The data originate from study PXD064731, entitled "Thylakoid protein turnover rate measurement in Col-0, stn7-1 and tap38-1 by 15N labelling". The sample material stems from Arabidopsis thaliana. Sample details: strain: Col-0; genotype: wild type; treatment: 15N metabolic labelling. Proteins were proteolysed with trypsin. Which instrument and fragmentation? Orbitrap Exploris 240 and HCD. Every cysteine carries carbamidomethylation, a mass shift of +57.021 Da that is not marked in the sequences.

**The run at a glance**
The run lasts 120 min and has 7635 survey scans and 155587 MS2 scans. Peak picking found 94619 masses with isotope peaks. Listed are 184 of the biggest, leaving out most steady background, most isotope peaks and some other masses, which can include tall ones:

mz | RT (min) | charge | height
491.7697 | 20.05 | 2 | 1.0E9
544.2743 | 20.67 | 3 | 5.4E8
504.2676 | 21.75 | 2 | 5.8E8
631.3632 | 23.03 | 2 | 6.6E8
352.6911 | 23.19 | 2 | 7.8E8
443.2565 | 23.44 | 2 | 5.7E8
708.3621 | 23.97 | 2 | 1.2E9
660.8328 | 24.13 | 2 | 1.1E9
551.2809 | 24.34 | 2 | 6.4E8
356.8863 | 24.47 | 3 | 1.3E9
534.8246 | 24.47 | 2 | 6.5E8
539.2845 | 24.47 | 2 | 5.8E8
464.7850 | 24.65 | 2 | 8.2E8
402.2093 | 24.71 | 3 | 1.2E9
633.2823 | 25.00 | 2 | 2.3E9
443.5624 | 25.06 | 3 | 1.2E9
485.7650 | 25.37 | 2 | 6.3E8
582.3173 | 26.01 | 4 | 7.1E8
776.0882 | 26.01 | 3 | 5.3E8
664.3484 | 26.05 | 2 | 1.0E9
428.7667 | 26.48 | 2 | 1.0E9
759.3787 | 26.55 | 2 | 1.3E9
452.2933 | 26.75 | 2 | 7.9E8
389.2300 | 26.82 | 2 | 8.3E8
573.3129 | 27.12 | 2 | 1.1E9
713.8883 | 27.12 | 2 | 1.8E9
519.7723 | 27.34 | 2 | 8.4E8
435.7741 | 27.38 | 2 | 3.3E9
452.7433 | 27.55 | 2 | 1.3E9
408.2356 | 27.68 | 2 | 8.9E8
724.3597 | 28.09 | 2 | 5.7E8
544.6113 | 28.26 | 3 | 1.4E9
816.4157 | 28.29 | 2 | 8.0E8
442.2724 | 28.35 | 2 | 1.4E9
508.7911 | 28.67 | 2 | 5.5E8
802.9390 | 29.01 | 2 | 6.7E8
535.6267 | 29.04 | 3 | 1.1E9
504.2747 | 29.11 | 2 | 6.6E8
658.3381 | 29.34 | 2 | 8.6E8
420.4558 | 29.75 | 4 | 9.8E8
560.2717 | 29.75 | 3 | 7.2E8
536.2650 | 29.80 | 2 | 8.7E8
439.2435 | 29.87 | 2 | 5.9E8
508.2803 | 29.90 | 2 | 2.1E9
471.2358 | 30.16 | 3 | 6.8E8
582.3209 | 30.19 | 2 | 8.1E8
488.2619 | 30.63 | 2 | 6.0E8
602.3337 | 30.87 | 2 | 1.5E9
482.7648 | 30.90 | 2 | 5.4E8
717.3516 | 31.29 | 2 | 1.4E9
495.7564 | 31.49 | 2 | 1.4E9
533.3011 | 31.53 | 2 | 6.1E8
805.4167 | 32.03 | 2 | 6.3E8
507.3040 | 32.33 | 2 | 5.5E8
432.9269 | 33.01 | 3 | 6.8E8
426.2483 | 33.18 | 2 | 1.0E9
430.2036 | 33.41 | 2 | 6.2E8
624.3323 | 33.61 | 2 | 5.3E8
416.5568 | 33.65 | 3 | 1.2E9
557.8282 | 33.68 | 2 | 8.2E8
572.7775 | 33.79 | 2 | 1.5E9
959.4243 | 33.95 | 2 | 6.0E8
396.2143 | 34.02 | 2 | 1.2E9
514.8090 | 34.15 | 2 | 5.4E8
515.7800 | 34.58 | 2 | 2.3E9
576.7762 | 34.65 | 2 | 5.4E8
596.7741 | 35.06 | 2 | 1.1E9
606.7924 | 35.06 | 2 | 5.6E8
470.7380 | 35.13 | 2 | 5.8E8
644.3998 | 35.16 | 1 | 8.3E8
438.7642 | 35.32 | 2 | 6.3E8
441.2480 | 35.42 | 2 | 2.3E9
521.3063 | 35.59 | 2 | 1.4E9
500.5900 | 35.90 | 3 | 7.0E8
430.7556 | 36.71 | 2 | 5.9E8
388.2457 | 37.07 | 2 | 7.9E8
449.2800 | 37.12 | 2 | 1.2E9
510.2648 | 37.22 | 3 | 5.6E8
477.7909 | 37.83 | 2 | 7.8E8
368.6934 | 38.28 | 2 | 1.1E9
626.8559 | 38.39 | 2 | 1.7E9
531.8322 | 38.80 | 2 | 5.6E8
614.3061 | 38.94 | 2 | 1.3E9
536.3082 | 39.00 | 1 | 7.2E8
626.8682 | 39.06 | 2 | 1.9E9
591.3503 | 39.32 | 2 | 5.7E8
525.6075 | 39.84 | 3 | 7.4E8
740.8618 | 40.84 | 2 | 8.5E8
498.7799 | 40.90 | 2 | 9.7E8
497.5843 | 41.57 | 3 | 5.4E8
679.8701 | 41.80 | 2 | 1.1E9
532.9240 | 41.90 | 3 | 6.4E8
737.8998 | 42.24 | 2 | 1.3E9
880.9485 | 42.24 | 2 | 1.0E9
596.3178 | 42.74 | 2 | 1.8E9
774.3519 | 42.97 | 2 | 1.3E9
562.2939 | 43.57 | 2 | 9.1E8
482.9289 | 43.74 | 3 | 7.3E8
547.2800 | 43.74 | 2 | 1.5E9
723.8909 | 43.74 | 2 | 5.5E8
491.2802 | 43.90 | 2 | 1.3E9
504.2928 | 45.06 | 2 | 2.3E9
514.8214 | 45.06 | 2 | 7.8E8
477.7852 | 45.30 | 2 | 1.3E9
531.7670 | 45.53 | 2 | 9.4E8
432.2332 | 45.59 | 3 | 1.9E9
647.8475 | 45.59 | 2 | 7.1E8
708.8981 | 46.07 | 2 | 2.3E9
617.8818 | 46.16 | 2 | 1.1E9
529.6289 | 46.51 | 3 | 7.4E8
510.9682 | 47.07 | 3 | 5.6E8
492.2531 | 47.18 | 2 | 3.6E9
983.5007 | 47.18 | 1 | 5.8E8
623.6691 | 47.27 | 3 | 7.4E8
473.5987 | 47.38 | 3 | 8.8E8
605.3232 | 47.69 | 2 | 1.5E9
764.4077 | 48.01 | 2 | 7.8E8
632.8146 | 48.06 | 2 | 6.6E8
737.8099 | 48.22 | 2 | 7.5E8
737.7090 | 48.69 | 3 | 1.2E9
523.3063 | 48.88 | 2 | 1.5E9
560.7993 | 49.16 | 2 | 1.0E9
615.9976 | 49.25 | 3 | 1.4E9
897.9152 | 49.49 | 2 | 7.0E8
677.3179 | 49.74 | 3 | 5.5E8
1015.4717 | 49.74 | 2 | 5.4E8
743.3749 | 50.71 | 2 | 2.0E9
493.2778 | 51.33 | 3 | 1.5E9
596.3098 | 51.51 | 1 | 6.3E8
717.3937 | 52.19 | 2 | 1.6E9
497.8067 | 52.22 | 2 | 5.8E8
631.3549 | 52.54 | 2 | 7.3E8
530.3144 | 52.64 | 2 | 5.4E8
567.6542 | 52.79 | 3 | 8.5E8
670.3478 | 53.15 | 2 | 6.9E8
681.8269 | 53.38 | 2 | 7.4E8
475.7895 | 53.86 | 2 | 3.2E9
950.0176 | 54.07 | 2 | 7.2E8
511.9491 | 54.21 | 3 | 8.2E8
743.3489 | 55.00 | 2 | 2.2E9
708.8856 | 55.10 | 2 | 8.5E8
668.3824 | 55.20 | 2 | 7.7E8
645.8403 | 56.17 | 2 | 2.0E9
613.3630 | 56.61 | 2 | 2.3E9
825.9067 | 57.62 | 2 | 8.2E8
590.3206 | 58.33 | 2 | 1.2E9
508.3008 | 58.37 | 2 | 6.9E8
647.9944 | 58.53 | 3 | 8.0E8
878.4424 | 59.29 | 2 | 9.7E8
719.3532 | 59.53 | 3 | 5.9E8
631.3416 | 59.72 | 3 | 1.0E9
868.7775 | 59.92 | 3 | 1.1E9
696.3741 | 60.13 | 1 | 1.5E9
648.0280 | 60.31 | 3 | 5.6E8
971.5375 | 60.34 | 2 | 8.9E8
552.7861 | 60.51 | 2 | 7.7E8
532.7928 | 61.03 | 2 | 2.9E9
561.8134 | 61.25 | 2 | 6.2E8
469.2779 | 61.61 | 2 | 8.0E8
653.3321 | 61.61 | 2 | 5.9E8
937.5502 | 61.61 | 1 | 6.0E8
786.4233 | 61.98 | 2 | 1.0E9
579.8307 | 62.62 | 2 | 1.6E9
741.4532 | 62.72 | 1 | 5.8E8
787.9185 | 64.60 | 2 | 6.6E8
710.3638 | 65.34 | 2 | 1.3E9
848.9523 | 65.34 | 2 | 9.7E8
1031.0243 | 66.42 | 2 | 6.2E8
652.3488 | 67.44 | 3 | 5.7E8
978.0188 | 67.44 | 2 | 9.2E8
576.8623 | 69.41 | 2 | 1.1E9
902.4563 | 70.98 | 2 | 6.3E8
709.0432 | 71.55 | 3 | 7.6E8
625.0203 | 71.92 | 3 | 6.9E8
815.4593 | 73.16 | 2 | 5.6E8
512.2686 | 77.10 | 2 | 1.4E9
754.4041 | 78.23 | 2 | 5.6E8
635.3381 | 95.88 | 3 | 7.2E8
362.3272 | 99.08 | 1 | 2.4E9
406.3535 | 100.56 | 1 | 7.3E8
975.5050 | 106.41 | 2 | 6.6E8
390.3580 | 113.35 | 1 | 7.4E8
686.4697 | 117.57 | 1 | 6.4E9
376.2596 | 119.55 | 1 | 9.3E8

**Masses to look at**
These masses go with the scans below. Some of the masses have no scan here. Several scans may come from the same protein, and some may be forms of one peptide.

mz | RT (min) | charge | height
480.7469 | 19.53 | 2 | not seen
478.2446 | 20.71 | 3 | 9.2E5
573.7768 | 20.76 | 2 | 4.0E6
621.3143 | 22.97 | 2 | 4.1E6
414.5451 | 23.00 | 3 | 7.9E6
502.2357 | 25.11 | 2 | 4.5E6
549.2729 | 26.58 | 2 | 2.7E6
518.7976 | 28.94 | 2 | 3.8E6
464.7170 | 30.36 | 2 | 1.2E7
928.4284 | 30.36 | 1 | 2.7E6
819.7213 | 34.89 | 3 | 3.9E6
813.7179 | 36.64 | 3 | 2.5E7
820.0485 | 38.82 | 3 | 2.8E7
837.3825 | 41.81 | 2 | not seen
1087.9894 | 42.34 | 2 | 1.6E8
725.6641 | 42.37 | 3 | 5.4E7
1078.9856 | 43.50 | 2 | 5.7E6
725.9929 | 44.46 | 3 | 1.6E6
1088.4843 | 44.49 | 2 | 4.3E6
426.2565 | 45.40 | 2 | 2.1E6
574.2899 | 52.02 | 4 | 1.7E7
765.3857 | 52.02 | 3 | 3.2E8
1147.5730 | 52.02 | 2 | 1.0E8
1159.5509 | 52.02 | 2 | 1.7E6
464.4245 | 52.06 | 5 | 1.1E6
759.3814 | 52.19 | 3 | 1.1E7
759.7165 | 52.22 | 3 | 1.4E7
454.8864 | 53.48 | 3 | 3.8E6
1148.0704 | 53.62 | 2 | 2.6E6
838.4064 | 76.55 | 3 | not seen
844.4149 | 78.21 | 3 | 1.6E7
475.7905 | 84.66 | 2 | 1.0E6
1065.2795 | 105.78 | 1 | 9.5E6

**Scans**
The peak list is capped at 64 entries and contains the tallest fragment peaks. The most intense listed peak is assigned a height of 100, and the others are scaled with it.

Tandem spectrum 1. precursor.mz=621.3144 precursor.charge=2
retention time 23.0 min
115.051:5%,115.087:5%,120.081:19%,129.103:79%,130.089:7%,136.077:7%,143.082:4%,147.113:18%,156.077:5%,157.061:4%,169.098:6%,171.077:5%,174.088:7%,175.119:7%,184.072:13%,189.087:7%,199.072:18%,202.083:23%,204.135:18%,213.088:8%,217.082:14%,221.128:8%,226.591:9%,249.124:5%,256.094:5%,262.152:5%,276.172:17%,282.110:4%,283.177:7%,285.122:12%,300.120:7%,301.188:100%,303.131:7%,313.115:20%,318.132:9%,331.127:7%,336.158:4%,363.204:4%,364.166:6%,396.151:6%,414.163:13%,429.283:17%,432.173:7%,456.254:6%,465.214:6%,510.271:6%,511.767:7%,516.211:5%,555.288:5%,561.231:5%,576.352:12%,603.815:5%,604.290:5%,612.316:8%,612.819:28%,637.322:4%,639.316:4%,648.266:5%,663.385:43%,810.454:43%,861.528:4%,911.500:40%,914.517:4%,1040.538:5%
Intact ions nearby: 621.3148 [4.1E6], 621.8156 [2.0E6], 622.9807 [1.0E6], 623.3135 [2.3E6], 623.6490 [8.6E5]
Peak annotations:
115.051 → b2
120.081 → immonium F
129.103 → y1-H2O
130.089 → y1-NH3
147.113 → y1
174.088 → a3
184.072 → b3-H2O
189.087 → internal-SE-CO
199.072 → internal-SE-H2O
202.083 → b3
204.135 → y2
217.082 → internal-SE
221.128 → internal-TF-CO
249.124 → internal-TF
276.172 → internal-FK
283.177 → y3-H2O
300.120 → internal-SET-H2O
301.188 → y3
303.131 → a4
313.115 → b4-H2O
318.132 → internal-SET
331.127 → b4
336.158 → internal-TFS
363.204 → internal-SFK
414.163 → b5-H2O
429.283 → y4
432.173 → b5
456.254 → y8(2+)
510.271 → internal-FSFK
511.767 → y9-H2O(2+)
555.288 → y10-H2O(2+)
561.231 → b6-H2O
576.352 → y5
648.266 → b7-H2O
663.385 → y6
810.454 → y7
911.500 → y8
1040.538 → y9
Candidate sequences: {"GGSETFSFKPGK": "firm, 99%"}
Protein: Oxygen-evolving enhancer protein 1-1, chloroplastic (PSBO1, P23321)

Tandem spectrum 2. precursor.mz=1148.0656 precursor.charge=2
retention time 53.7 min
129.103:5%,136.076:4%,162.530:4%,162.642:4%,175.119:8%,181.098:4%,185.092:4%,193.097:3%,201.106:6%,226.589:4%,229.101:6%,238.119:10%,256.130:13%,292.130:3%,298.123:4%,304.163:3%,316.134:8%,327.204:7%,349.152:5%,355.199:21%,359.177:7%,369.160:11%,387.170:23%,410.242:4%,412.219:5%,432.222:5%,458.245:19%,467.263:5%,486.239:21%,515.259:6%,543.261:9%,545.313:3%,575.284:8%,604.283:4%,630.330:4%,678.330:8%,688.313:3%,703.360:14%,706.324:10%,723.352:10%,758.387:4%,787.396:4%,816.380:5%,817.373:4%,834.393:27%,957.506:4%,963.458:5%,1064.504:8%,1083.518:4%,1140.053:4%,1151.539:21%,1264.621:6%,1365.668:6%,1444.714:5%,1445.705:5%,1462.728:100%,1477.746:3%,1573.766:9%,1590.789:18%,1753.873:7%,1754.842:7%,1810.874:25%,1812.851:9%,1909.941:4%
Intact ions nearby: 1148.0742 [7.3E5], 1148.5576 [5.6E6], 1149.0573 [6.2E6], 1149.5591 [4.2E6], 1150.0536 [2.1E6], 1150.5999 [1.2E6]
Peak annotations:
136.076 → immonium Y
175.119 → y1
304.163 → y2
515.259 → y5
834.393 → b15(2+)
957.506 → y9
Candidate sequences: {"FKEEDGIDYAAVTVQ(deam)LPGGER": "tentative, 45%", "other": "tentative, 55%"}
Protein: Oxygen-evolving enhancer protein 1-1, chloroplastic (PSBO1, P23321) (or a close relative), if the peptide is right

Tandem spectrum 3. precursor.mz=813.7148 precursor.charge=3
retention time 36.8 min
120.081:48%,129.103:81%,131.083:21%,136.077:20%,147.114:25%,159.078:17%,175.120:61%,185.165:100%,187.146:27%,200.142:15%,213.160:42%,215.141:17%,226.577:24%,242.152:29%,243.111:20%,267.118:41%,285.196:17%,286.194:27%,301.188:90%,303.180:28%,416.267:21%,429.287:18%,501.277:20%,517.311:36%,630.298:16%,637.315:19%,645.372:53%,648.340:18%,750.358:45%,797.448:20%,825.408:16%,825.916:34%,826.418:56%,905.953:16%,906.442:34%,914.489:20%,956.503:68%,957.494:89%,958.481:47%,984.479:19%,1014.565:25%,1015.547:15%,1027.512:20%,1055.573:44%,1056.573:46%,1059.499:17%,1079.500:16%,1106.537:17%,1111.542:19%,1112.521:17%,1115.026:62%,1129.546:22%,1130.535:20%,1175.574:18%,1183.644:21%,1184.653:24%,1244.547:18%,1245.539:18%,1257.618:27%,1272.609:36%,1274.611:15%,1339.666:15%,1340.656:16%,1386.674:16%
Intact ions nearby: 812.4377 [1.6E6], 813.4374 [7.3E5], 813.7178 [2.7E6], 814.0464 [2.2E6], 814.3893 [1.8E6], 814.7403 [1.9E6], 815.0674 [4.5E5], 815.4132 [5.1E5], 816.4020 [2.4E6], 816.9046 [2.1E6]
Peak annotations:
120.081 → immonium F
129.103 → y1-H2O
131.083 → a2
147.114 → y1
159.078 → b2
215.141 → y4(2+)
301.188 → y3
429.287 → y4
645.372 → y6
825.408 → y16(2+)
1112.521 → y21(2+)
Candidate sequences: {"GTGTANQCPTIDGGSETFS(-h2o)FKPGK": "speculative, 30%", "other": "fair, 70%"}
Protein: Oxygen-evolving enhancer protein 1-1, chloroplastic (PSBO1, P23321), if the peptide is right

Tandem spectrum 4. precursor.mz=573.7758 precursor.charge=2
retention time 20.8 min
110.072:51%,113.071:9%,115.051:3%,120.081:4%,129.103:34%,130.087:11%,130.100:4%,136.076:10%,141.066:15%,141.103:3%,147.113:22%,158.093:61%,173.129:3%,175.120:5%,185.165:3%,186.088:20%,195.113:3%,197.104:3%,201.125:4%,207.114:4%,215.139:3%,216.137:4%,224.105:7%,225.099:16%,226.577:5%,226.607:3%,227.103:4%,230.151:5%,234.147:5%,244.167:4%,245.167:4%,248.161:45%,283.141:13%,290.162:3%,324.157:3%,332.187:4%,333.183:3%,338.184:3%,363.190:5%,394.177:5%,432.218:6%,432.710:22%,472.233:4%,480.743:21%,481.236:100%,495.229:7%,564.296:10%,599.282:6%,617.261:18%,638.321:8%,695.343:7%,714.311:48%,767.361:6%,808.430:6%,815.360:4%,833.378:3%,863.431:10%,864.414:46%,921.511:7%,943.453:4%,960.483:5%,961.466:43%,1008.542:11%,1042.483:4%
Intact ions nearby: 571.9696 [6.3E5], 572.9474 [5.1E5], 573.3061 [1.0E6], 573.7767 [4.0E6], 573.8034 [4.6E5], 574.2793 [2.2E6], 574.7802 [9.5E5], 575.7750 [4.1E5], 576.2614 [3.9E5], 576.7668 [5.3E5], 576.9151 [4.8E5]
Peak annotations:
120.081 → immonium F
129.103 → y1-H2O
130.087 → y1-NH3
147.113 → y1
158.093 → a2
186.088 → b2
195.113 → internal-PP
227.103 → internal-PE
230.151 → y2-H2O
248.161 → y2
283.141 → b3
324.157 → internal-PPE
363.190 → y3
432.710 → y7(2+)
472.233 → y8-H2O(2+)
481.236 → y8(2+)
599.282 → internal-PPEFQ
617.261 → internal-PEFQN(deam)
638.321 → y5
714.311 → internal-PPEFQN(deam)
767.361 → y6
864.414 → y7
943.453 → y8-H2O
961.466 → y8
Candidate sequences: {"NAPPEFQN(deam)TK": "firm, 99%"}
Protein: Oxygen-evolving enhancer protein 1-1, chloroplastic (PSBO1, P23321)

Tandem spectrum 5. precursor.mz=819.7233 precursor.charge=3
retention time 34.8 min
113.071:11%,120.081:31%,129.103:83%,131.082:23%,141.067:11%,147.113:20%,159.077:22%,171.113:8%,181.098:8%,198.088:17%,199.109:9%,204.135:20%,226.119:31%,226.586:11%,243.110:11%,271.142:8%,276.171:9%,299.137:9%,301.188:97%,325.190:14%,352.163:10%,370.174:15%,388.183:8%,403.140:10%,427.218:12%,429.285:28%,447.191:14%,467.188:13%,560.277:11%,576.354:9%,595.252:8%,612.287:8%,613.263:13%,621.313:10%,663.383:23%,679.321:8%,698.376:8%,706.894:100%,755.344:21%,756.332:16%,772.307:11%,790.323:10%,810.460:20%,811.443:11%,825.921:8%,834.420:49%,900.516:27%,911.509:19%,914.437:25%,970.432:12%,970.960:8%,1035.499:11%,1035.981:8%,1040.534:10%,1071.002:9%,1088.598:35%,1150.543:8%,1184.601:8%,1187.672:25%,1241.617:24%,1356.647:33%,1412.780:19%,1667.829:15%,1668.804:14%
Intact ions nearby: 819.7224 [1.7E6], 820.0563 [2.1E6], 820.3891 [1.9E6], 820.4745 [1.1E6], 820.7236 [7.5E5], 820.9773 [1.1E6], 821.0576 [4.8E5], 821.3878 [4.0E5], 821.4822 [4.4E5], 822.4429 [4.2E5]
Relative to scan 1, the neutral mass is about 1215.53 Da heavier. The peaks in common include that scan's y2, y3, y4, y5, y6, y7, y8 and y9.
Peak annotations:
120.081 → immonium F
129.103 → y1-H2O
131.082 → a2
141.067 → b2-H2O
147.113 → y1
159.077 → b2
171.113 → internal-PT-CO
181.098 → internal-PT-H2O
198.088 → b3-H2O
199.109 → internal-PT
204.135 → y2
243.110 → internal-NQ
276.171 → internal-FK
299.137 → b4-H2O
301.188 → y3
370.174 → b5-H2O
388.183 → b5
403.140 → internal-NQC
427.218 → internal-PTID
429.285 → y4
576.354 → y5
613.263 → b7-NH3
621.313 → y12(2+)
663.383 → y6
772.307 → b8-H2O
790.323 → b8
810.460 → y7
834.420 → y16(2+)
911.509 → y8
914.437 → y17(2+)
1035.499 → y19(2+)
1040.534 → y9
1071.002 → y20(2+)
1184.601 → y11
1241.617 → y12
1356.647 → y13
1667.829 → y16
Candidate sequences: {"GTGTANQCPTIDGGSETFSFKPGK": "firm, 99%"}
Protein: Oxygen-evolving enhancer protein 1-1, chloroplastic (PSBO1, P23321)

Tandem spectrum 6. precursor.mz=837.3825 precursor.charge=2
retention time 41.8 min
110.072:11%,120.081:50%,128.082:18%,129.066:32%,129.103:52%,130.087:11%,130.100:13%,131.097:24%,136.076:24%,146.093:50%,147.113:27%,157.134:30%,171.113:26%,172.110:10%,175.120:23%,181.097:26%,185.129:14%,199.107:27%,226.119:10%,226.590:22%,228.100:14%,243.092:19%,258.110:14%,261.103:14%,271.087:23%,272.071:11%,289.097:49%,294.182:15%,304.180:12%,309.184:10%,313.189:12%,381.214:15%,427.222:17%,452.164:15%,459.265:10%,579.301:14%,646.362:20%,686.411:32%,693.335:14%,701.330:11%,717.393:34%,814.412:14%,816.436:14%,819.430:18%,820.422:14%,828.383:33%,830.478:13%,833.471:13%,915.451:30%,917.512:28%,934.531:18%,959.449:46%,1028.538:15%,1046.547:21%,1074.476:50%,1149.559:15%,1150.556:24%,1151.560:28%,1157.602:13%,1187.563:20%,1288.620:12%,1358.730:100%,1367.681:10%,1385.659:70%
Peak annotations:
120.081 → immonium F
129.103 → y1-H2O
130.087 → y1-NH3
147.113 → y1
261.103 → a2
271.087 → b2-H2O
272.071 → b2-NH3
289.097 → b2
294.182 → y2
381.214 → y3
427.222 → internal-PTID
693.335 → y13(2+)
959.449 → y9
1074.476 → y10
1187.563 → y11
1288.620 → y12
1385.659 → y13
Candidate sequences: {"QCPTIDGGSETFSFK": "firm, 99%"}
Protein: Oxygen-evolving enhancer protein 1-1, chloroplastic (PSBO1, P23321) (or a close relative)

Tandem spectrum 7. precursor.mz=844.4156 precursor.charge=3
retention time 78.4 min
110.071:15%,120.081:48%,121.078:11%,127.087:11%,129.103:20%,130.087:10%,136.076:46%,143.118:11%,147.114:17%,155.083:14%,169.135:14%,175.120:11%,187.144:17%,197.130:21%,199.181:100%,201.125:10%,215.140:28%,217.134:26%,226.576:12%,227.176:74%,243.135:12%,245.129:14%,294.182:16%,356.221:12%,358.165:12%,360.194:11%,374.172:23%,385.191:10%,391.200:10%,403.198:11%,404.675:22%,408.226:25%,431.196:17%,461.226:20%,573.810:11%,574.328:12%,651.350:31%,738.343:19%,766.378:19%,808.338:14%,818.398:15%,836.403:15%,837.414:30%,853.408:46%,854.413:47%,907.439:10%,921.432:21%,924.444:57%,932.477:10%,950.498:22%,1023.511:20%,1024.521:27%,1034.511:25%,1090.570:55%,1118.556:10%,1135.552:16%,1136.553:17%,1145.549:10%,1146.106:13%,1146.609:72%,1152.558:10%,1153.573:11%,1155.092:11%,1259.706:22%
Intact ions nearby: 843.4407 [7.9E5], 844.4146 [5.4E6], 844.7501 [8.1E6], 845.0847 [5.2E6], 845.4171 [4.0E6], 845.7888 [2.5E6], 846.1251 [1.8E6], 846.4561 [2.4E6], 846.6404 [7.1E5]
Peak annotations:
120.081 → immonium F
129.103 → y1-H2O
130.087 → y1-NH3
136.076 → immonium Y
147.114 → y1
187.144 → a2
197.130 → b2-H2O
215.140 → b2
294.182 → y2
358.165 → internal-LDE
360.194 → b3-H2O
374.172 → internal-PFE
391.200 → y3-NH3
408.226 → y3
431.196 → internal-EGPF
574.328 → b5-H2O
651.350 → y6
766.378 → y7
818.398 → b7-H2O
836.403 → b7
853.408 → y8
854.413 → y8 13C
924.444 → y9
1023.511 → y10
1135.552 → b10
1136.553 → b10 13C
1152.558 → y11
Candidate sequences: {"LTYTLDEIEGPFEVASDGSVNFK": "firm, 99%"}
Protein: Oxygen-evolving enhancer protein 1-1, chloroplastic (PSBO1, P23321)

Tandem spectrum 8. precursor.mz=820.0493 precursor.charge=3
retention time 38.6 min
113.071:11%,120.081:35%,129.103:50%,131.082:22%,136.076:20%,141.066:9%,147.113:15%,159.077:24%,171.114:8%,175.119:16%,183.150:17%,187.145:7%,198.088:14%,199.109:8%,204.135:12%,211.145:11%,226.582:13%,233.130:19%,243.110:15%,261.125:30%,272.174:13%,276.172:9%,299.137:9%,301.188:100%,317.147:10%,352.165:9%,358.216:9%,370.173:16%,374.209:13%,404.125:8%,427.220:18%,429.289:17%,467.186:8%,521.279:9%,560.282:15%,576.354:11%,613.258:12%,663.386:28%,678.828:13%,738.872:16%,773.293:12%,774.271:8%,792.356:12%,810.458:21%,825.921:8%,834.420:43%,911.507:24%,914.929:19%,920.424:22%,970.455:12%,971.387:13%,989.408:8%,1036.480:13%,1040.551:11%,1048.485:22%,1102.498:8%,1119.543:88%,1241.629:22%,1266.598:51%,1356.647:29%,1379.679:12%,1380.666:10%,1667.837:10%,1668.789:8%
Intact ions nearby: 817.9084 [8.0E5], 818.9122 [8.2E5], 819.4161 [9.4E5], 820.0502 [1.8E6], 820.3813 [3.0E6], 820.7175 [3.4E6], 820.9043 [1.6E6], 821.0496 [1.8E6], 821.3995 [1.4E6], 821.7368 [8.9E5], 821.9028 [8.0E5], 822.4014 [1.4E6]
Relative to scan 5, this peptide measures about 0.98 Da heavier. The peaks in common include that scan's y6, y7, y8, y9, y12, y13, y16 and y16(2+).
Peak annotations:
120.081 → immonium F
129.103 → y1-H2O
131.082 → a2
141.066 → b2-H2O
147.113 → y1
159.077 → b2
171.114 → internal-PT-CO
198.088 → b3-H2O
199.109 → internal-PT
204.135 → y2
276.172 → internal-FK
299.137 → b4-H2O
301.188 → y3
317.147 → b4
370.173 → b5-H2O
404.125 → internal-N(deam)QC
427.220 → internal-PTID
429.289 → y4
576.354 → y5
613.258 → b7-H2O
663.386 → y6
678.828 → y13(2+)
773.293 → b8-H2O
774.271 → b8-NH3
810.458 → y7
825.921 → y16-NH3(2+)
834.420 → y16(2+)
911.507 → y8
971.387 → b10-H2O
989.408 → b10
1040.551 → y9
1102.498 → b11
1241.629 → y12
1356.647 → y13
1667.837 → y16
Candidate sequences: {"GTGTAN(deam)QCPTIDGGSETFSFKPGK": "fair, 65%", "GTGTANQ(deam)CPTIDGGSETFSFKPGK": "speculative, 30%"}
Localization is not certain.
Protein: Oxygen-evolving enhancer protein 1-1, chloroplastic (PSBO1, P23321)

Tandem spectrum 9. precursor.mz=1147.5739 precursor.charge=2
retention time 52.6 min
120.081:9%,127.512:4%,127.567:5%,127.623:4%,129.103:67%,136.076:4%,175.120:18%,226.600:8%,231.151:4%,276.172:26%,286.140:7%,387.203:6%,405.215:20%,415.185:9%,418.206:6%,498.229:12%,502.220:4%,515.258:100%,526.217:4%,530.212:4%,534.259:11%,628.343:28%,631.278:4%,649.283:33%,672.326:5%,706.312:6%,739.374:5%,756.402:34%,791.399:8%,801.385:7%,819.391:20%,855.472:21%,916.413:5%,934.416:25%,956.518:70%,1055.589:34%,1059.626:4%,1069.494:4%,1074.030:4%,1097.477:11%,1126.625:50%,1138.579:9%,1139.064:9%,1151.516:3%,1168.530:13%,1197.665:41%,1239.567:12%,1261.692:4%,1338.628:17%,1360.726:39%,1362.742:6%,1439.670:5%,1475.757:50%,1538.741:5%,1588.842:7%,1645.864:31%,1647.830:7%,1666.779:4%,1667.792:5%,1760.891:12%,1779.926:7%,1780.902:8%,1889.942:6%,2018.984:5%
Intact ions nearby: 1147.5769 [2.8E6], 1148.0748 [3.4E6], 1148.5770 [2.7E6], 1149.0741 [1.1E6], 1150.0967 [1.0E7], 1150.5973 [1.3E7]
Peak annotations:
120.081 → immonium F
136.076 → immonium Y
175.120 → y1
276.172 → b2
286.140 → internal-DGI
387.203 → b3-H2O
405.215 → b3
415.185 → internal-EDGI
418.206 → y4
498.229 → y5-NH3
502.220 → internal-KEED
515.258 → y5
534.259 → b4
628.343 → y6
631.278 → b5-H2O
649.283 → b5
706.312 → b6
739.374 → y7-NH3
756.402 → y7
791.399 → a7
801.385 → b7-H2O
819.391 → b7
855.472 → y8
916.413 → b8-H2O
934.416 → b8
956.518 → y9
1055.589 → y10
1069.494 → a9
1074.030 → y20(2+)
1097.477 → b9
1126.625 → y11
1138.579 → parent-H2O(2+)
1139.064 → parent-NH3(2+)
1168.530 → b10
1197.665 → y12
1239.567 → b11
1338.628 → b12
1360.726 → y13
1439.670 → b13
1475.757 → y14
1538.741 → b14
1588.842 → y15
1645.864 → y16
1760.891 → y17
1889.942 → y18
2018.984 → y19
Candidate sequences: {"FKEEDGIDYAAVTVQLPGGER": "firm, 99%"}
Protein: Oxygen-evolving enhancer protein 1-1, chloroplastic (PSBO1, P23321) (or a close relative)

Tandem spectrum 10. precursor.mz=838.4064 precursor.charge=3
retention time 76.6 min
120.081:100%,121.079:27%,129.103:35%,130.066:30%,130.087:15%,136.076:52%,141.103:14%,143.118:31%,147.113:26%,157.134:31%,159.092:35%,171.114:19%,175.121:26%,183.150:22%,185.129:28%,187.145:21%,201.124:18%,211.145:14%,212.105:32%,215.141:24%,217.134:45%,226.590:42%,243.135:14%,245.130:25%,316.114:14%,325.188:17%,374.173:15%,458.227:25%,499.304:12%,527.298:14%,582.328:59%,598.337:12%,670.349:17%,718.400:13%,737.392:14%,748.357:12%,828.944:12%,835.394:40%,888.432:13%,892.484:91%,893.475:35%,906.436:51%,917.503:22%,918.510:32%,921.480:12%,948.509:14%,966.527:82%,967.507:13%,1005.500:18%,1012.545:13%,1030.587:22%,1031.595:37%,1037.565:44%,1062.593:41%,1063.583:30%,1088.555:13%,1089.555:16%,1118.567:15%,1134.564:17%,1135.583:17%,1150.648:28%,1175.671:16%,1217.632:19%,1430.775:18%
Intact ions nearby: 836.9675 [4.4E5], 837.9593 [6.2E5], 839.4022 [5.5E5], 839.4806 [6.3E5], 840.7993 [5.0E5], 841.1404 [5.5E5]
Peak annotations:
120.081 → immonium F
129.103 → y1-H2O
130.087 → y1-NH3
136.076 → immonium Y
147.113 → y1
187.145 → a2
215.141 → b2
374.173 → internal-PFE
748.357 → y7
835.394 → y8
888.432 → y9-H2O
906.436 → y9
1005.500 → y10
1134.564 → y11
Candidate sequences: {"LTYTLDEIEGPFEVASD(-h2o)GSVNFK": "speculative, 30%", "LTYTLDEIEGPFEVASDGS(-h2o)VNFK": "speculative, 5%", "other": "fair, 65%"}
Localization is not certain.
Protein: Oxygen-evolving enhancer protein 1-1, chloroplastic (PSBO1, P23321), if the peptide is right

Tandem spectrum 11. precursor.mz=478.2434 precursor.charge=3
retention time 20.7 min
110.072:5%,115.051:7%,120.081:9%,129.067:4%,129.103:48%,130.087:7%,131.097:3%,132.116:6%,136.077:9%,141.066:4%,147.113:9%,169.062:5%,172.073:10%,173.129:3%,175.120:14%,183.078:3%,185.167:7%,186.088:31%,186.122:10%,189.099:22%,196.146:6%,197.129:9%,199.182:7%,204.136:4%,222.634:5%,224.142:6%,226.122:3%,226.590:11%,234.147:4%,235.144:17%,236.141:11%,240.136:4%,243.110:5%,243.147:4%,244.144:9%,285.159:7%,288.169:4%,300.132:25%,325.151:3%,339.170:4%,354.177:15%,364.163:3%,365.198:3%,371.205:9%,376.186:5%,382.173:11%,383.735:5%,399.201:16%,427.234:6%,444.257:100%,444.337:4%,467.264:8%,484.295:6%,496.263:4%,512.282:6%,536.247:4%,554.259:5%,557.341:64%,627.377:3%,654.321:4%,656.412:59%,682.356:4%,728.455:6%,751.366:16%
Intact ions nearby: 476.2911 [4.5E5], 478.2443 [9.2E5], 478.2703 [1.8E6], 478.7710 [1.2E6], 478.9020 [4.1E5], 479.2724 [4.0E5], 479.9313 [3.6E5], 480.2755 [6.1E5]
Peak annotations:
120.081 → immonium F
129.103 → y1-H2O
130.087 → y1-NH3
147.113 → y1
204.136 → y2
224.142 → b2-H2O
339.170 → b3
376.186 → y7(2+)
536.247 → b6-H2O
554.259 → b6
654.321 → y6
682.356 → b7
751.366 → y7
Candidate sequences: {"QLD(-h2o)ASGKPDSFTGK": "speculative, 30%", "other": "fair, 70%"}
Protein: Oxygen-evolving enhancer protein 1-1, chloroplastic (PSBO1, P23321), if the peptide is right

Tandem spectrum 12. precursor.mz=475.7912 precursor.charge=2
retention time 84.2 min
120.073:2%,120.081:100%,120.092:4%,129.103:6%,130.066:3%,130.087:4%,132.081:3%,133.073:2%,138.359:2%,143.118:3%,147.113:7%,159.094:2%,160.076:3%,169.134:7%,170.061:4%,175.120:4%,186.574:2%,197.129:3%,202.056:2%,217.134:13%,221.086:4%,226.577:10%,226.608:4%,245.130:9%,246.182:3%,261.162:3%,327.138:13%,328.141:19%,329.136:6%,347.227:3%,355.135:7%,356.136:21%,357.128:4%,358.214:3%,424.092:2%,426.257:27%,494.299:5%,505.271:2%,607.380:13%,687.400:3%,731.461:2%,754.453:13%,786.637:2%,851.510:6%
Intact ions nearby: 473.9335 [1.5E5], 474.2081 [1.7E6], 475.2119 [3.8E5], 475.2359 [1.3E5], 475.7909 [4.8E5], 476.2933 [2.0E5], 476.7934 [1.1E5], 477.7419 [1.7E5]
Peak annotations:
120.081 → immonium F
129.103 → y1-H2O
130.087 → y1-NH3
147.113 → y1
169.134 → a2
197.129 → b2
217.134 → internal-PF-CO
245.130 → internal-PF
246.182 → y2
261.162 → internal-FL
347.227 → y3
358.214 → internal-PFL
426.257 → y7(2+)
494.299 → y4
607.380 → y5
754.453 → y6
851.510 → y7
Candidate sequences: {"VPFLFTVK": "firm, 99%"}
Protein: Oxygen-evolving enhancer protein 1-1, chloroplastic (PSBO1, P23321) (or a close relative)

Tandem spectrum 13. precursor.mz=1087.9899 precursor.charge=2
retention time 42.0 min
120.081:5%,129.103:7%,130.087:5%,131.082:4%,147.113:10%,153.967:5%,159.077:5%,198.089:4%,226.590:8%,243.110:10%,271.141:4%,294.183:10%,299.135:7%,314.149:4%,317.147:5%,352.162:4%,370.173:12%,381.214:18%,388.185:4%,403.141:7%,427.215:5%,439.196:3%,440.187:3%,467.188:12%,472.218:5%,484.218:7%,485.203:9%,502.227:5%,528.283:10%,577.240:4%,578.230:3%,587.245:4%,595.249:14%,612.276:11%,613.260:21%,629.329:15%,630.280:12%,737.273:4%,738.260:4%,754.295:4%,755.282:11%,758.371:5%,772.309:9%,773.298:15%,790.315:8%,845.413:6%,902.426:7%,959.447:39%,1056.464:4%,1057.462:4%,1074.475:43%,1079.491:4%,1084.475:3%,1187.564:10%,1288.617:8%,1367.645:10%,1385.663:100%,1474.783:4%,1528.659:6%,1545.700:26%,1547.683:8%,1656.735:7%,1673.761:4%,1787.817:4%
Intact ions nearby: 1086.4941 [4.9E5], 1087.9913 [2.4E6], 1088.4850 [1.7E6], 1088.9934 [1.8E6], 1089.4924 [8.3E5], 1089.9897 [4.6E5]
Relative to scan 5, the neutral mass is about 282.18 Da lighter. Recurring here: that scan's b2, b5, b8 and y1. Shifted by that mass: scan 5's y7 to 528.283 (y4 here), y8 to 629.329 (y5 here), y11 to 902.426 (y8 here), y12 to 959.447 (y9 here), y13 to 1074.475 (y10 here).
Peak annotations:
120.081 → immonium F
129.103 → y1-H2O
130.087 → y1-NH3
131.082 → a2
147.113 → y1
159.077 → b2
198.089 → b3-H2O
243.110 → internal-NQ
294.183 → y2
299.135 → b4-H2O
314.149 → internal-ANQ
317.147 → b4
370.173 → b5-H2O
381.214 → y3
388.185 → b5
403.141 → internal-NQC
484.218 → b6-H2O
485.203 → b6-NH3
502.227 → b6
528.283 → y4
612.276 → b7-H2O
613.260 → b7-NH3
629.329 → y5
630.280 → b7
758.371 → y6
772.309 → b8-H2O
773.298 → b8-NH3
790.315 → b8
845.413 → y7
902.426 → y8
959.447 → y9
1056.464 → y10-H2O
1057.462 → y10-NH3
1074.475 → y10
1079.491 → parent-NH3(2+)
1084.475 → b11-NH3
1187.564 → y11
1288.617 → y12
1367.645 → y13-H2O
1385.663 → y13
1528.659 → b16-H2O
1545.700 → y14
1656.735 → y15-NH3
1673.761 → y15
1787.817 → y16
Candidate sequences: {"GTGTANQCPTIDGGSETFSFK": "firm, 99%"}
Protein: Oxygen-evolving enhancer protein 1-1, chloroplastic (PSBO1, P23321) (or a close relative)

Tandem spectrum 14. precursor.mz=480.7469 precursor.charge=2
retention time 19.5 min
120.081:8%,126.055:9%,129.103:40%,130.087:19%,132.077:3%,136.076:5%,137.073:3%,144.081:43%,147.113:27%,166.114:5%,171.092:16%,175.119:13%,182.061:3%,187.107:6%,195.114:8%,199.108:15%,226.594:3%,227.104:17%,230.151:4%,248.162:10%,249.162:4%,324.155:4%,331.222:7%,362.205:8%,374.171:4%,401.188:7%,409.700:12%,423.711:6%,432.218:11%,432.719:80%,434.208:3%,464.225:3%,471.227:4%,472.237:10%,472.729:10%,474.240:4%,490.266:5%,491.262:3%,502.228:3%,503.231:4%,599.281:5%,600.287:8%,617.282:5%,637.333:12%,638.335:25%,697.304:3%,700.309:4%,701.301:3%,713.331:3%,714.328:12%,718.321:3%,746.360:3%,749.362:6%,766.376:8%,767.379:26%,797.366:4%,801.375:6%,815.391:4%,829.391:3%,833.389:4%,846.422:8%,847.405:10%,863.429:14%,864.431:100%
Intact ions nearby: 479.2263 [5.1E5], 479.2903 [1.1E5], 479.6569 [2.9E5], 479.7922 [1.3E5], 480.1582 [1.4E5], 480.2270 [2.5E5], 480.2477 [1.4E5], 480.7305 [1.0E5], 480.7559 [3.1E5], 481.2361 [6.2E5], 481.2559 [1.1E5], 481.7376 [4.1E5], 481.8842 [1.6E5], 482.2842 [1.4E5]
Peak annotations:
120.081 → immonium F
129.103 → y1-H2O
130.087 → y1-NH3
147.113 → y1
195.114 → b2
230.151 → y2-H2O
248.162 → y2
324.155 → b3
362.205 → y3
374.171 → internal-PEF
432.218 → y7(2+)
471.227 → b4
490.266 → y4
502.228 → internal-PEFQ
599.281 → b5
637.333 → y5
713.331 → b6
766.376 → y6
863.429 → y7
Candidate sequences: {"PPEFQNTK": "firm, 99%"}
Protein: Oxygen-evolving enhancer protein 1-1, chloroplastic (PSBO1, P23321)

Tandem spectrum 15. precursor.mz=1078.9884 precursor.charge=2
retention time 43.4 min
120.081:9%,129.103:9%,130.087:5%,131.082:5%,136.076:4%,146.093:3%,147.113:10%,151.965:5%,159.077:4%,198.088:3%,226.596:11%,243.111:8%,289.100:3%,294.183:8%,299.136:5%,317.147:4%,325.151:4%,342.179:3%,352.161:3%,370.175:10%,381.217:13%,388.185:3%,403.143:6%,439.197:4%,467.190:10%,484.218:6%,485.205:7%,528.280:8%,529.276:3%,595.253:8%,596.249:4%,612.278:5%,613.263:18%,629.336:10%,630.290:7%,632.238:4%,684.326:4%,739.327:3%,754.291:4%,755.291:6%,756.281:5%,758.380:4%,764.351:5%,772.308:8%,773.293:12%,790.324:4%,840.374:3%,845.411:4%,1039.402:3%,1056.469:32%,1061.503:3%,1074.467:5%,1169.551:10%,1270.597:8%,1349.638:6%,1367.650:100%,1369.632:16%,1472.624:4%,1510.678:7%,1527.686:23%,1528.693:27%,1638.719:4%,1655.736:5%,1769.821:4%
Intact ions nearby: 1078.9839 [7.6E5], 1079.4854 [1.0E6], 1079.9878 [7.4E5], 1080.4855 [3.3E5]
Compared with scan 13, this peptide measures about 18.00 Da lighter. The peaks in common include that scan's b8, y1, y2, y3, y4, y5, y6 and y7. Moved by the same mass: that scan's y10 to 1056.469, y11 to 1169.551, y12 to 1270.597, y13 to 1367.650, y14 to 1527.686.
Peak annotations:
120.081 → immonium F
129.103 → y1-H2O
130.087 → y1-NH3
131.082 → a2
147.113 → y1
159.077 → b2
198.088 → b3-H2O
243.111 → internal-NQ
289.100 → internal-QC
294.183 → y2
299.136 → b4-H2O
317.147 → b4
325.151 → internal-ID(-h2o)GG
370.175 → b5-H2O
381.217 → y3
388.185 → b5
403.143 → internal-NQC
484.218 → b6-H2O
485.205 → b6-NH3
528.280 → y4
612.278 → b7-H2O
613.263 → b7-NH3
629.336 → y5
630.290 → b7
684.326 → y13(2+)
758.380 → y6
764.351 → y14(2+)
772.308 → b8-H2O
773.293 → b8-NH3
790.324 → b8
845.411 → y7
1056.469 → y10
1169.551 → y11
1270.597 → y12
1349.638 → y13-H2O
1367.650 → y13
1510.678 → y14-NH3
1527.686 → y14
1528.693 → y14 13C
1638.719 → y15-NH3
1655.736 → y15
1769.821 → y16
Candidate sequences: {"GTGTANQCPTID(-h2o)GGSETFSFK": "good, 85%", "other": "speculative, 15%"}
Protein: Oxygen-evolving enhancer protein 1-1, chloroplastic (PSBO1, P23321) (or a close relative)

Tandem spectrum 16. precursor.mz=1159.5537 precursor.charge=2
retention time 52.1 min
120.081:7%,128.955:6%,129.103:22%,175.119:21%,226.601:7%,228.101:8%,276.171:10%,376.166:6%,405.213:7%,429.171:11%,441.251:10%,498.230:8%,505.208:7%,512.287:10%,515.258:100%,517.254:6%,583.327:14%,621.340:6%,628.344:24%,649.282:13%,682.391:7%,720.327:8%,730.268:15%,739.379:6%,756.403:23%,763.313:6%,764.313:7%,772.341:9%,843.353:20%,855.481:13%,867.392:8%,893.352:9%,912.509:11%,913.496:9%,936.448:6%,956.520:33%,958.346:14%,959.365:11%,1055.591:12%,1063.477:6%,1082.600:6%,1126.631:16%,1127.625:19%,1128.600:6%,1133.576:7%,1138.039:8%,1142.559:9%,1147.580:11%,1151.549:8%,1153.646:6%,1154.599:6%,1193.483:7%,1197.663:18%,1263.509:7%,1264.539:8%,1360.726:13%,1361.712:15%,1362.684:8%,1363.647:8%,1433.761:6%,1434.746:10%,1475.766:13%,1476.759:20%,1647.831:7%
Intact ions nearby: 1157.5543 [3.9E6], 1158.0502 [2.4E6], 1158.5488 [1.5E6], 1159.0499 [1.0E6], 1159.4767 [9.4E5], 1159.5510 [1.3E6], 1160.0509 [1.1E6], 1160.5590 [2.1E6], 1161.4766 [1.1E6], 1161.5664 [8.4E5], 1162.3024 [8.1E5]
Relative to scan 9, this peptide measures about 23.96 Da heavier. Shared peaks include scan 9's y7, y8, y9, y10, y11, y12, y13 and y14. Shifted by that mass: that scan's b3 to 429.171, b6 to 730.268, b7 to 843.353, b11 to 1263.509.
Peak annotations:
120.081 → immonium F
175.119 → y1
276.171 → b2
405.213 → internal-YAAV
429.171 → b3
498.230 → y5-NH3
515.258 → y5
628.344 → y6
730.268 → b6
739.379 → y7-NH3
756.403 → y7
843.353 → b7
855.481 → y8
936.448 → y18-H2O(2+)
956.520 → y9
1055.591 → y10
1063.477 → b20-H2O(2+)
1126.631 → y11
1127.625 → y11 13C
1197.663 → y12
1263.509 → b11
1360.726 → y13
1475.766 → y14
1476.759 → y14 13C
Candidate sequences: {"FKEEDGIDYAAVTVQLPGGER with an aluminium ion in place of three protons (+23.958 Da) (unlocalised)": "good, 90%"}
Protein: Oxygen-evolving enhancer protein 1-1, chloroplastic (PSBO1, P23321) (or a close relative)

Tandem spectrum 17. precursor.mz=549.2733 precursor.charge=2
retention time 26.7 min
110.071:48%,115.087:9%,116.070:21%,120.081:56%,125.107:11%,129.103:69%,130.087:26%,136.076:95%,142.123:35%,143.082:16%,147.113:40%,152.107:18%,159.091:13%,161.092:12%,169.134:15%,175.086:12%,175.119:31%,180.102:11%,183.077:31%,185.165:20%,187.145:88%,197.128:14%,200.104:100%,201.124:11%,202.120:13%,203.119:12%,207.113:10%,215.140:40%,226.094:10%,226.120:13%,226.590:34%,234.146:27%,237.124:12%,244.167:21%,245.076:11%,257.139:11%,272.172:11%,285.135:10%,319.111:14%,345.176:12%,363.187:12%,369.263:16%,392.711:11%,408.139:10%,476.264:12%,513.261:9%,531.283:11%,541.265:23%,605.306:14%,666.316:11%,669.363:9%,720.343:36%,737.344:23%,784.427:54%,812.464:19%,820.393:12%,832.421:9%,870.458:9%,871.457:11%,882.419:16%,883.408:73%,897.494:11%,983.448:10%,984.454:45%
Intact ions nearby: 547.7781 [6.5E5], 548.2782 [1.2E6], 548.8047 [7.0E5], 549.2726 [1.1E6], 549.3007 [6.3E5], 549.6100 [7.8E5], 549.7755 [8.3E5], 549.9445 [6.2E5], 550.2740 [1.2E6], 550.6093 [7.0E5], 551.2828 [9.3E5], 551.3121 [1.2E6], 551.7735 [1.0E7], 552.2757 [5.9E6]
Peak annotations:
129.103 → y1-H2O
130.087 → y1-NH3
136.076 → immonium Y
147.113 → y1
187.145 → a2
197.128 → b2-H2O
215.140 → b2
234.146 → y2
345.176 → y3-H2O
363.187 → y3
408.139 → internal-YDE
720.343 → y6
883.408 → y7
984.454 → y8
Candidate sequences: {"LTYDEIQ(deam)SK": "firm, 99%"}
Protein: Oxygen-evolving enhancer protein 1-1, chloroplastic (PSBO1, P23321) (or a close relative)

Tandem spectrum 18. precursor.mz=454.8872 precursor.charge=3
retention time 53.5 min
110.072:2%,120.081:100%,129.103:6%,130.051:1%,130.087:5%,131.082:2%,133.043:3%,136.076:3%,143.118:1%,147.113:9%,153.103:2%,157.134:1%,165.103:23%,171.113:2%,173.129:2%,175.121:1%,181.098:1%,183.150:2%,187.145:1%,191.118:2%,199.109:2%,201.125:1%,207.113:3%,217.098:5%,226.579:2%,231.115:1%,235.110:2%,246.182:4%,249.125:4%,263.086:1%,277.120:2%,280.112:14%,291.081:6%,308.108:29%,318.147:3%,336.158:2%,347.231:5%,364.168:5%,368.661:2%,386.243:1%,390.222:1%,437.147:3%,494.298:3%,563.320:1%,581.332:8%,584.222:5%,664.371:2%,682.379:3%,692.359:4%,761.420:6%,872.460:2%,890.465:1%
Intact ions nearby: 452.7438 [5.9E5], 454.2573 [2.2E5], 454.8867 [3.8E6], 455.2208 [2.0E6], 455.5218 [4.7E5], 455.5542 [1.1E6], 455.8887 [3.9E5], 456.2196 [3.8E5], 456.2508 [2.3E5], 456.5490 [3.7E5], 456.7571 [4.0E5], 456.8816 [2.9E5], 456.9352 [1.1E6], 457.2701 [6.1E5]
Peak annotations:
120.081 → immonium F
129.103 → y1-H2O
130.087 → y1-NH3
133.043 → immonium C(cam)
147.113 → y1
171.113 → internal-PT-CO
173.129 → internal-TV-CO
181.098 → internal-PT-H2O
199.109 → internal-PT
201.125 → internal-TV
207.113 → internal-SF-CO
217.098 → internal-SF-H2O
231.115 → internal-FT-H2O
235.110 → internal-SF
246.182 → y2
249.125 → internal-FT
277.120 → internal-FE
280.112 → a2
308.108 → b2
318.147 → internal-TSF-H2O
336.158 → internal-TSF
347.231 → y3
390.222 → y7(2+)
437.147 → internal-CFE
494.298 → y4
563.320 → y5-H2O
581.332 → y5
584.222 → b4
664.371 → y6-H2O
682.379 → y6
761.420 → y7-H2O
890.465 → y8-H2O
Candidate sequences: {"FCFEPTSFTVK": "firm, 99%"}
Protein: Oxygen-evolving enhancer protein 1-1, chloroplastic (PSBO1, P23321) (or a close relative)

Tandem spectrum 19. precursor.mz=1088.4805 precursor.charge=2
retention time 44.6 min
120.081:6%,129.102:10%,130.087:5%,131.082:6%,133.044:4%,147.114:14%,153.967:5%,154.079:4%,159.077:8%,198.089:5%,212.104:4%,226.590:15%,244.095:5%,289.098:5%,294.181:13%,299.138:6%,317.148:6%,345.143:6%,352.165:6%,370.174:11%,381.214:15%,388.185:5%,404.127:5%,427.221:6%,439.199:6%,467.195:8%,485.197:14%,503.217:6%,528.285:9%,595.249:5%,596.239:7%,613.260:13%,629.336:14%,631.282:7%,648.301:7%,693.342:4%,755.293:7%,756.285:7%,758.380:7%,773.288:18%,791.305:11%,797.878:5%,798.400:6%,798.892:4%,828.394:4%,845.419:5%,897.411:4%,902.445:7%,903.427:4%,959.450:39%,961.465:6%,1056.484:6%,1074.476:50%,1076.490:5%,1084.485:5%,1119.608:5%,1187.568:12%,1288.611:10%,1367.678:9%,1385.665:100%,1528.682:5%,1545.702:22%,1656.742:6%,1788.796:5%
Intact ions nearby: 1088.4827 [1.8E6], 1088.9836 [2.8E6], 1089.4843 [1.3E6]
Relative to scan 13, the neutral mass is about 0.98 Da heavier. Shared peaks include that scan's y7, y8, y9, y10, y11, y12, y13 and y14. Shifted by that mass: that scan's b6 to 503.217, b8 to 791.305, y16 to 1788.796.
Peak annotations:
120.081 → immonium F
129.102 → y1-H2O
130.087 → y1-NH3
131.082 → a2
133.044 → immonium C(cam)
147.114 → y1
159.077 → b2
198.089 → b3-H2O
244.095 → internal-N(deam)Q
289.098 → internal-QC
294.181 → y2
299.138 → b4-H2O
317.148 → b4
345.143 → internal-GTAN(deam)
370.174 → b5-H2O
381.214 → y3
388.185 → b5
404.127 → internal-N(deam)QC
427.221 → internal-PTID
485.197 → b6-H2O
503.217 → b6
528.285 → y4
613.260 → b7-H2O
629.336 → y5
631.282 → b7
693.342 → y13(2+)
758.380 → y6
773.288 → b8-H2O
791.305 → b8
828.394 → y7-NH3
845.419 → y7
902.445 → y8
959.450 → y9
1056.484 → y10-H2O
1074.476 → y10
1084.485 → b11-H2O
1187.568 → y11
1288.611 → y12
1367.678 → y13-H2O
1385.665 → y13
1528.682 → y14-NH3
1545.702 → y14
1656.742 → y15-NH3
1788.796 → y16
Candidate sequences: {"GTGTAN(deam)QCPTIDGGSETFSFK": "good, 90%", "GTGTANQ(deam)CPTIDGGSETFSFK": "speculative, 5%"}
Localization is not certain.
Protein: Oxygen-evolving enhancer protein 1-1, chloroplastic (PSBO1, P23321) (or a close relative)

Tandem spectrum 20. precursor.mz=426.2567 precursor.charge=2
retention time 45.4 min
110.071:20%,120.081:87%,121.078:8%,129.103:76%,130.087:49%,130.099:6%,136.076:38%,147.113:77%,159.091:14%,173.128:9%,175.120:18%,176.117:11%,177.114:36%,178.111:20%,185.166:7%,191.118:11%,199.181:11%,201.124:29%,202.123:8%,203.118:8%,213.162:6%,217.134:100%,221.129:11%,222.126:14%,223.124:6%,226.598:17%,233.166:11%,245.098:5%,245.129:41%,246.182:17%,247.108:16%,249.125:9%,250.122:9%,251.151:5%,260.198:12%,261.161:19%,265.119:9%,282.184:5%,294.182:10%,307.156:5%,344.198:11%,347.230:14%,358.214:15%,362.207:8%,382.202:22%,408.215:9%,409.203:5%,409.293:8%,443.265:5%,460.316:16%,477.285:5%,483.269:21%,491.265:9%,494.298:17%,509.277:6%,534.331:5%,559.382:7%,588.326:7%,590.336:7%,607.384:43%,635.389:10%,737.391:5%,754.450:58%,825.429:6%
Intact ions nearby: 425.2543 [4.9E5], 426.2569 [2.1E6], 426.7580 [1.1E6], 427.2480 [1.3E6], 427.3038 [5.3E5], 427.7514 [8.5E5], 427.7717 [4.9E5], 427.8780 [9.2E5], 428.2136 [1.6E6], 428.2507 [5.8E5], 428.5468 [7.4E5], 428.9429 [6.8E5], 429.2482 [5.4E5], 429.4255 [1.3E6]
Relative to scan 12, the neutral mass is about 99.07 Da lighter. The peaks in common include scan 12's y1, y2, y3, y4, y5 and y6.
Peak annotations:
120.081 → immonium F
129.103 → y1-H2O
130.087 → y1-NH3
147.113 → y1
173.128 → internal-TV-CO
201.124 → internal-TV
217.134 → a2
221.129 → internal-FT-CO
233.166 → internal-FL-CO
245.129 → b2
246.182 → y2
249.125 → internal-FT
261.161 → internal-FL
344.198 → internal-LFT-H2O
347.230 → y3
358.214 → b3
362.207 → internal-LFT
494.298 → y4
509.277 → internal-FLFT
588.326 → b5-H2O
607.384 → y5
754.450 → y6
Candidate sequences: {"PFLFTVK": "firm, 99%"}
Protein: Oxygen-evolving enhancer protein 1-1, chloroplastic (PSBO1, P23321) (or a close relative)

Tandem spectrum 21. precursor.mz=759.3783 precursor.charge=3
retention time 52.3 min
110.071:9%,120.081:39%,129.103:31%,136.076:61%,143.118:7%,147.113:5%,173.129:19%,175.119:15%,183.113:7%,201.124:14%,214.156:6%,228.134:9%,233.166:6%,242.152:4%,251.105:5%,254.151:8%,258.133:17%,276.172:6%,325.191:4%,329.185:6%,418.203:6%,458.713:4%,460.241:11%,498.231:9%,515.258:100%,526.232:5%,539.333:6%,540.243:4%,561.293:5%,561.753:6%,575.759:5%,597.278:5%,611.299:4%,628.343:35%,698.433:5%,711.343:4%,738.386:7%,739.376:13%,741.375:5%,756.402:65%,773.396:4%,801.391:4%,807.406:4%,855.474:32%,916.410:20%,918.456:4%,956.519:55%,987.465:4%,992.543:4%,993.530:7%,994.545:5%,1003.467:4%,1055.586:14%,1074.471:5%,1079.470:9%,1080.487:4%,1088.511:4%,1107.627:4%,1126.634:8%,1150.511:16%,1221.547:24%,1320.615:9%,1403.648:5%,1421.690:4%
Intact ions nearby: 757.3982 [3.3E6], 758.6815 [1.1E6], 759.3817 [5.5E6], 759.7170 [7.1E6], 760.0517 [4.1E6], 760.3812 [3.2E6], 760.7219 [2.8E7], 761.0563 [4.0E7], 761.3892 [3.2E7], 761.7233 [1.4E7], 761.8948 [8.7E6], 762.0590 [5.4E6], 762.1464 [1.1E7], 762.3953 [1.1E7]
Peak annotations:
120.081 → immonium F
136.076 → immonium Y
173.129 → internal-VT-CO
175.119 → y1
183.113 → internal-VT-H2O
201.124 → internal-VT
214.156 → internal-QL-CO
228.134 → internal-VQ
242.152 → internal-QL
258.133 → y5(2+)
276.172 → b2
325.191 → internal-LPGG
329.185 → internal-TVQ
418.203 → y4
458.713 → b8(2+)
498.231 → y5-NH3
515.258 → y5
540.243 → b9(2+)
575.759 → b10(2+)
628.343 → y6
711.343 → b13(2+)
738.386 → y14(2+)
739.376 → y7-NH3
756.402 → y7
801.391 → b7
855.474 → y8
916.410 → b8
956.519 → y9
1055.586 → y10
1079.470 → b9
1126.634 → y11
1150.511 → b10
1221.547 → b11
1320.615 → b12
1403.648 → b13-H2O
Candidate sequences: {"FKEED(-h2o)GIDYAAVTVQLPGGER": "tentative, 45%", "FKEEDGID(-h2o)YAAVTVQLPGGER": "tentative, 40%", "other": "speculative, 15%"}
Localization is not certain.
Protein: Oxygen-evolving enhancer protein 1-1, chloroplastic (PSBO1, P23321) (or a close relative)

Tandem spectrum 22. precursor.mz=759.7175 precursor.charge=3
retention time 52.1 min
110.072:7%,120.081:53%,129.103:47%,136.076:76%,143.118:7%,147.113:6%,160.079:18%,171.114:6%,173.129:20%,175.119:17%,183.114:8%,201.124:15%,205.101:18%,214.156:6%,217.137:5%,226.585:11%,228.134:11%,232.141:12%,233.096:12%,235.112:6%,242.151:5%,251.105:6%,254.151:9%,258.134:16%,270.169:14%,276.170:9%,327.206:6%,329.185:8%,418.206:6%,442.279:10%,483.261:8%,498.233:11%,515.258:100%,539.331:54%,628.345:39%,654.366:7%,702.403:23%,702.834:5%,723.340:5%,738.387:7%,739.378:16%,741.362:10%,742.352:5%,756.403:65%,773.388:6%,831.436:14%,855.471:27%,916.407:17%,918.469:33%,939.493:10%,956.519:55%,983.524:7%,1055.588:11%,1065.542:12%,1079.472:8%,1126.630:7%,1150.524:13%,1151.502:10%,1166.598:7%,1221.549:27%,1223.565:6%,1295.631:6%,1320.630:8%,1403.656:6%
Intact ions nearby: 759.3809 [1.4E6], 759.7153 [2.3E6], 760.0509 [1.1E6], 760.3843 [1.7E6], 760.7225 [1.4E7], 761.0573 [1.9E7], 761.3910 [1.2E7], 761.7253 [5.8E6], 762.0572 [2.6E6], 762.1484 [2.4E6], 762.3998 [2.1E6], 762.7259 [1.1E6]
Peak annotations: no assignments
Candidate sequences: no confident match

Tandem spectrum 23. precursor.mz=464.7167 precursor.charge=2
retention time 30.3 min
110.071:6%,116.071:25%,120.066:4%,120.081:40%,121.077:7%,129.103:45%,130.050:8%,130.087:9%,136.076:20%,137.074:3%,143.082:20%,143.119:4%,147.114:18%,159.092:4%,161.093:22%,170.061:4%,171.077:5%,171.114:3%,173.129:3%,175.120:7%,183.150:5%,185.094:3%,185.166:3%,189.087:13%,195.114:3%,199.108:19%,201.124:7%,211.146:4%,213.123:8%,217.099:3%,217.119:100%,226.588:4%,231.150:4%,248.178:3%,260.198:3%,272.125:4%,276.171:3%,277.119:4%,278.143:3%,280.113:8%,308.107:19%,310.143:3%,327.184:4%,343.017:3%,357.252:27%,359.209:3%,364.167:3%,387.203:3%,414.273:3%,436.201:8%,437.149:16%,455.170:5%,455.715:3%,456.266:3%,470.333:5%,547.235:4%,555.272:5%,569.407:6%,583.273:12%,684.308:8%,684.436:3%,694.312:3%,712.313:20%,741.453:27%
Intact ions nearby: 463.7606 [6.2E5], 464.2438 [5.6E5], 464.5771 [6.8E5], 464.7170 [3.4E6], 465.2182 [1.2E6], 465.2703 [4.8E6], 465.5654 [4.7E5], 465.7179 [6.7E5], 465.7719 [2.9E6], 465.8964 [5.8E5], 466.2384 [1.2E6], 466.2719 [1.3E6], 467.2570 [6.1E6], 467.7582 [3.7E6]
Peak annotations:
120.066 → y1
120.081 → immonium F
199.108 → y2-H2O
217.119 → y2
248.178 → a2
276.171 → b2
436.201 → b3
437.149 → internal-CFE
455.715 → parent-H2O(2+)
555.272 → a4
583.273 → b4
712.313 → b5
Candidate sequences: {"KFCFEPT": "good, 95%"}
Protein: Oxygen-evolving enhancer protein 1-1, chloroplastic (PSBO1, P23321) (or a close relative)

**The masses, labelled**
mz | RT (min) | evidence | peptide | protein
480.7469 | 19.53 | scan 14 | PPEFQNTK | PSBO1
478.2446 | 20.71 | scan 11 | QLD(-h2o)ASGKPDSFTGK (only a guess) | PSBO1, if the peptide is right
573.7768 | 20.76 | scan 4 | NAPPEFQN(deam)TK | PSBO1
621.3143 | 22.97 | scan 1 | GGSETFSFKPGK | PSBO1
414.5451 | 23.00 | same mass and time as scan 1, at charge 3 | GGSETFSFKPGK | PSBO1
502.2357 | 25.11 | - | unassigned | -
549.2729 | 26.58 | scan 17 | LTYDEIQ(deam)SK | PSBO1 (or a close relative)
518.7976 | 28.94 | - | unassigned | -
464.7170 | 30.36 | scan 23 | KFCFEPT | PSBO1 (or a close relative)
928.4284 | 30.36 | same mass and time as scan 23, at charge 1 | KFCFEPT | PSBO1 (or a close relative)
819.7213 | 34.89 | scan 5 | GTGTANQCPTIDGGSETFSFKPGK | PSBO1
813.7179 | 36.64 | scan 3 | GTGTANQCPTIDGGSETFS(-h2o)FKPGK (only a guess) | PSBO1, if the peptide is right
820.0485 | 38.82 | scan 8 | GTGTAN(deam)QCPTIDGGSETFSFKPGK (site uncertain) | PSBO1
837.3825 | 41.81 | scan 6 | QCPTIDGGSETFSFK | PSBO1 (or a close relative)
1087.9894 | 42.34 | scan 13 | GTGTANQCPTIDGGSETFSFK | PSBO1 (or a close relative)
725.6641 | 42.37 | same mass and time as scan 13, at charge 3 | GTGTANQCPTIDGGSETFSFK | PSBO1 (or a close relative)
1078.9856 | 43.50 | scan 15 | GTGTANQCPTID(-h2o)GGSETFSFK | PSBO1 (or a close relative)
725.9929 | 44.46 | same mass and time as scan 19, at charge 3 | GTGTAN(deam)QCPTIDGGSETFSFK (site uncertain) | PSBO1 (or a close relative)
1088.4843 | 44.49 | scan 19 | GTGTAN(deam)QCPTIDGGSETFSFK (site uncertain) | PSBO1 (or a close relative)
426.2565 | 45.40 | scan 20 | PFLFTVK | PSBO1 (or a close relative)
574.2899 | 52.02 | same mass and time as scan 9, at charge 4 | FKEEDGIDYAAVTVQLPGGER | PSBO1 (or a close relative)
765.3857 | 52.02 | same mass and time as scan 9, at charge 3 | FKEEDGIDYAAVTVQLPGGER | PSBO1 (or a close relative)
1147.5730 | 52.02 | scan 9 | FKEEDGIDYAAVTVQLPGGER | PSBO1 (or a close relative)
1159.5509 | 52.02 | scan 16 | FKEEDGIDYAAVTVQLPGGER plus an aluminium ion in place of three protons (+23.958 Da), site not determined | PSBO1 (or a close relative)
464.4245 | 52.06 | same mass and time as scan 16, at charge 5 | FKEEDGIDYAAVTVQLPGGER + an aluminium ion in place of three protons (+23.958 Da) (site open) | PSBO1 (or a close relative)
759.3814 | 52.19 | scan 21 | FKEED(-h2o)GIDYAAVTVQLPGGER (site uncertain) | PSBO1 (or a close relative)
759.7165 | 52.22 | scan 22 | unassigned | -
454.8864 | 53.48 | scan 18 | FCFEPTSFTVK | PSBO1 (or a close relative)
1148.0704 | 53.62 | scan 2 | FKEEDGIDYAAVTVQ(deam)LPGGER (only a guess) | PSBO1 (or a close relative), if the peptide is right
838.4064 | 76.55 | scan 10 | LTYTLDEIEGPFEVASD(-h2o)GSVNFK (only a guess) | PSBO1, if the peptide is right
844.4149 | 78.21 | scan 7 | LTYTLDEIEGPFEVASDGSVNFK | PSBO1
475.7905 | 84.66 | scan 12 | VPFLFTVK | PSBO1 (or a close relative)
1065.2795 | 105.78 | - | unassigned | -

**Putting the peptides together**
- Scans 1, 4, 5, 6, 7, 8, 9, 12, 13, 14, 15, 16, 17, 18, 19, 20, 21 and 23: 13 peptides of Oxygen-evolving enhancer protein 1-1, chloroplastic (PSBO1, P23321). These scans cover residues 92-100, 107-130, 135-146, 153-162 and 167-216 of its 332 residues. 8 of the peptides could also come from a close relative. Scans 2, 3, 10 and 11 may belong here too.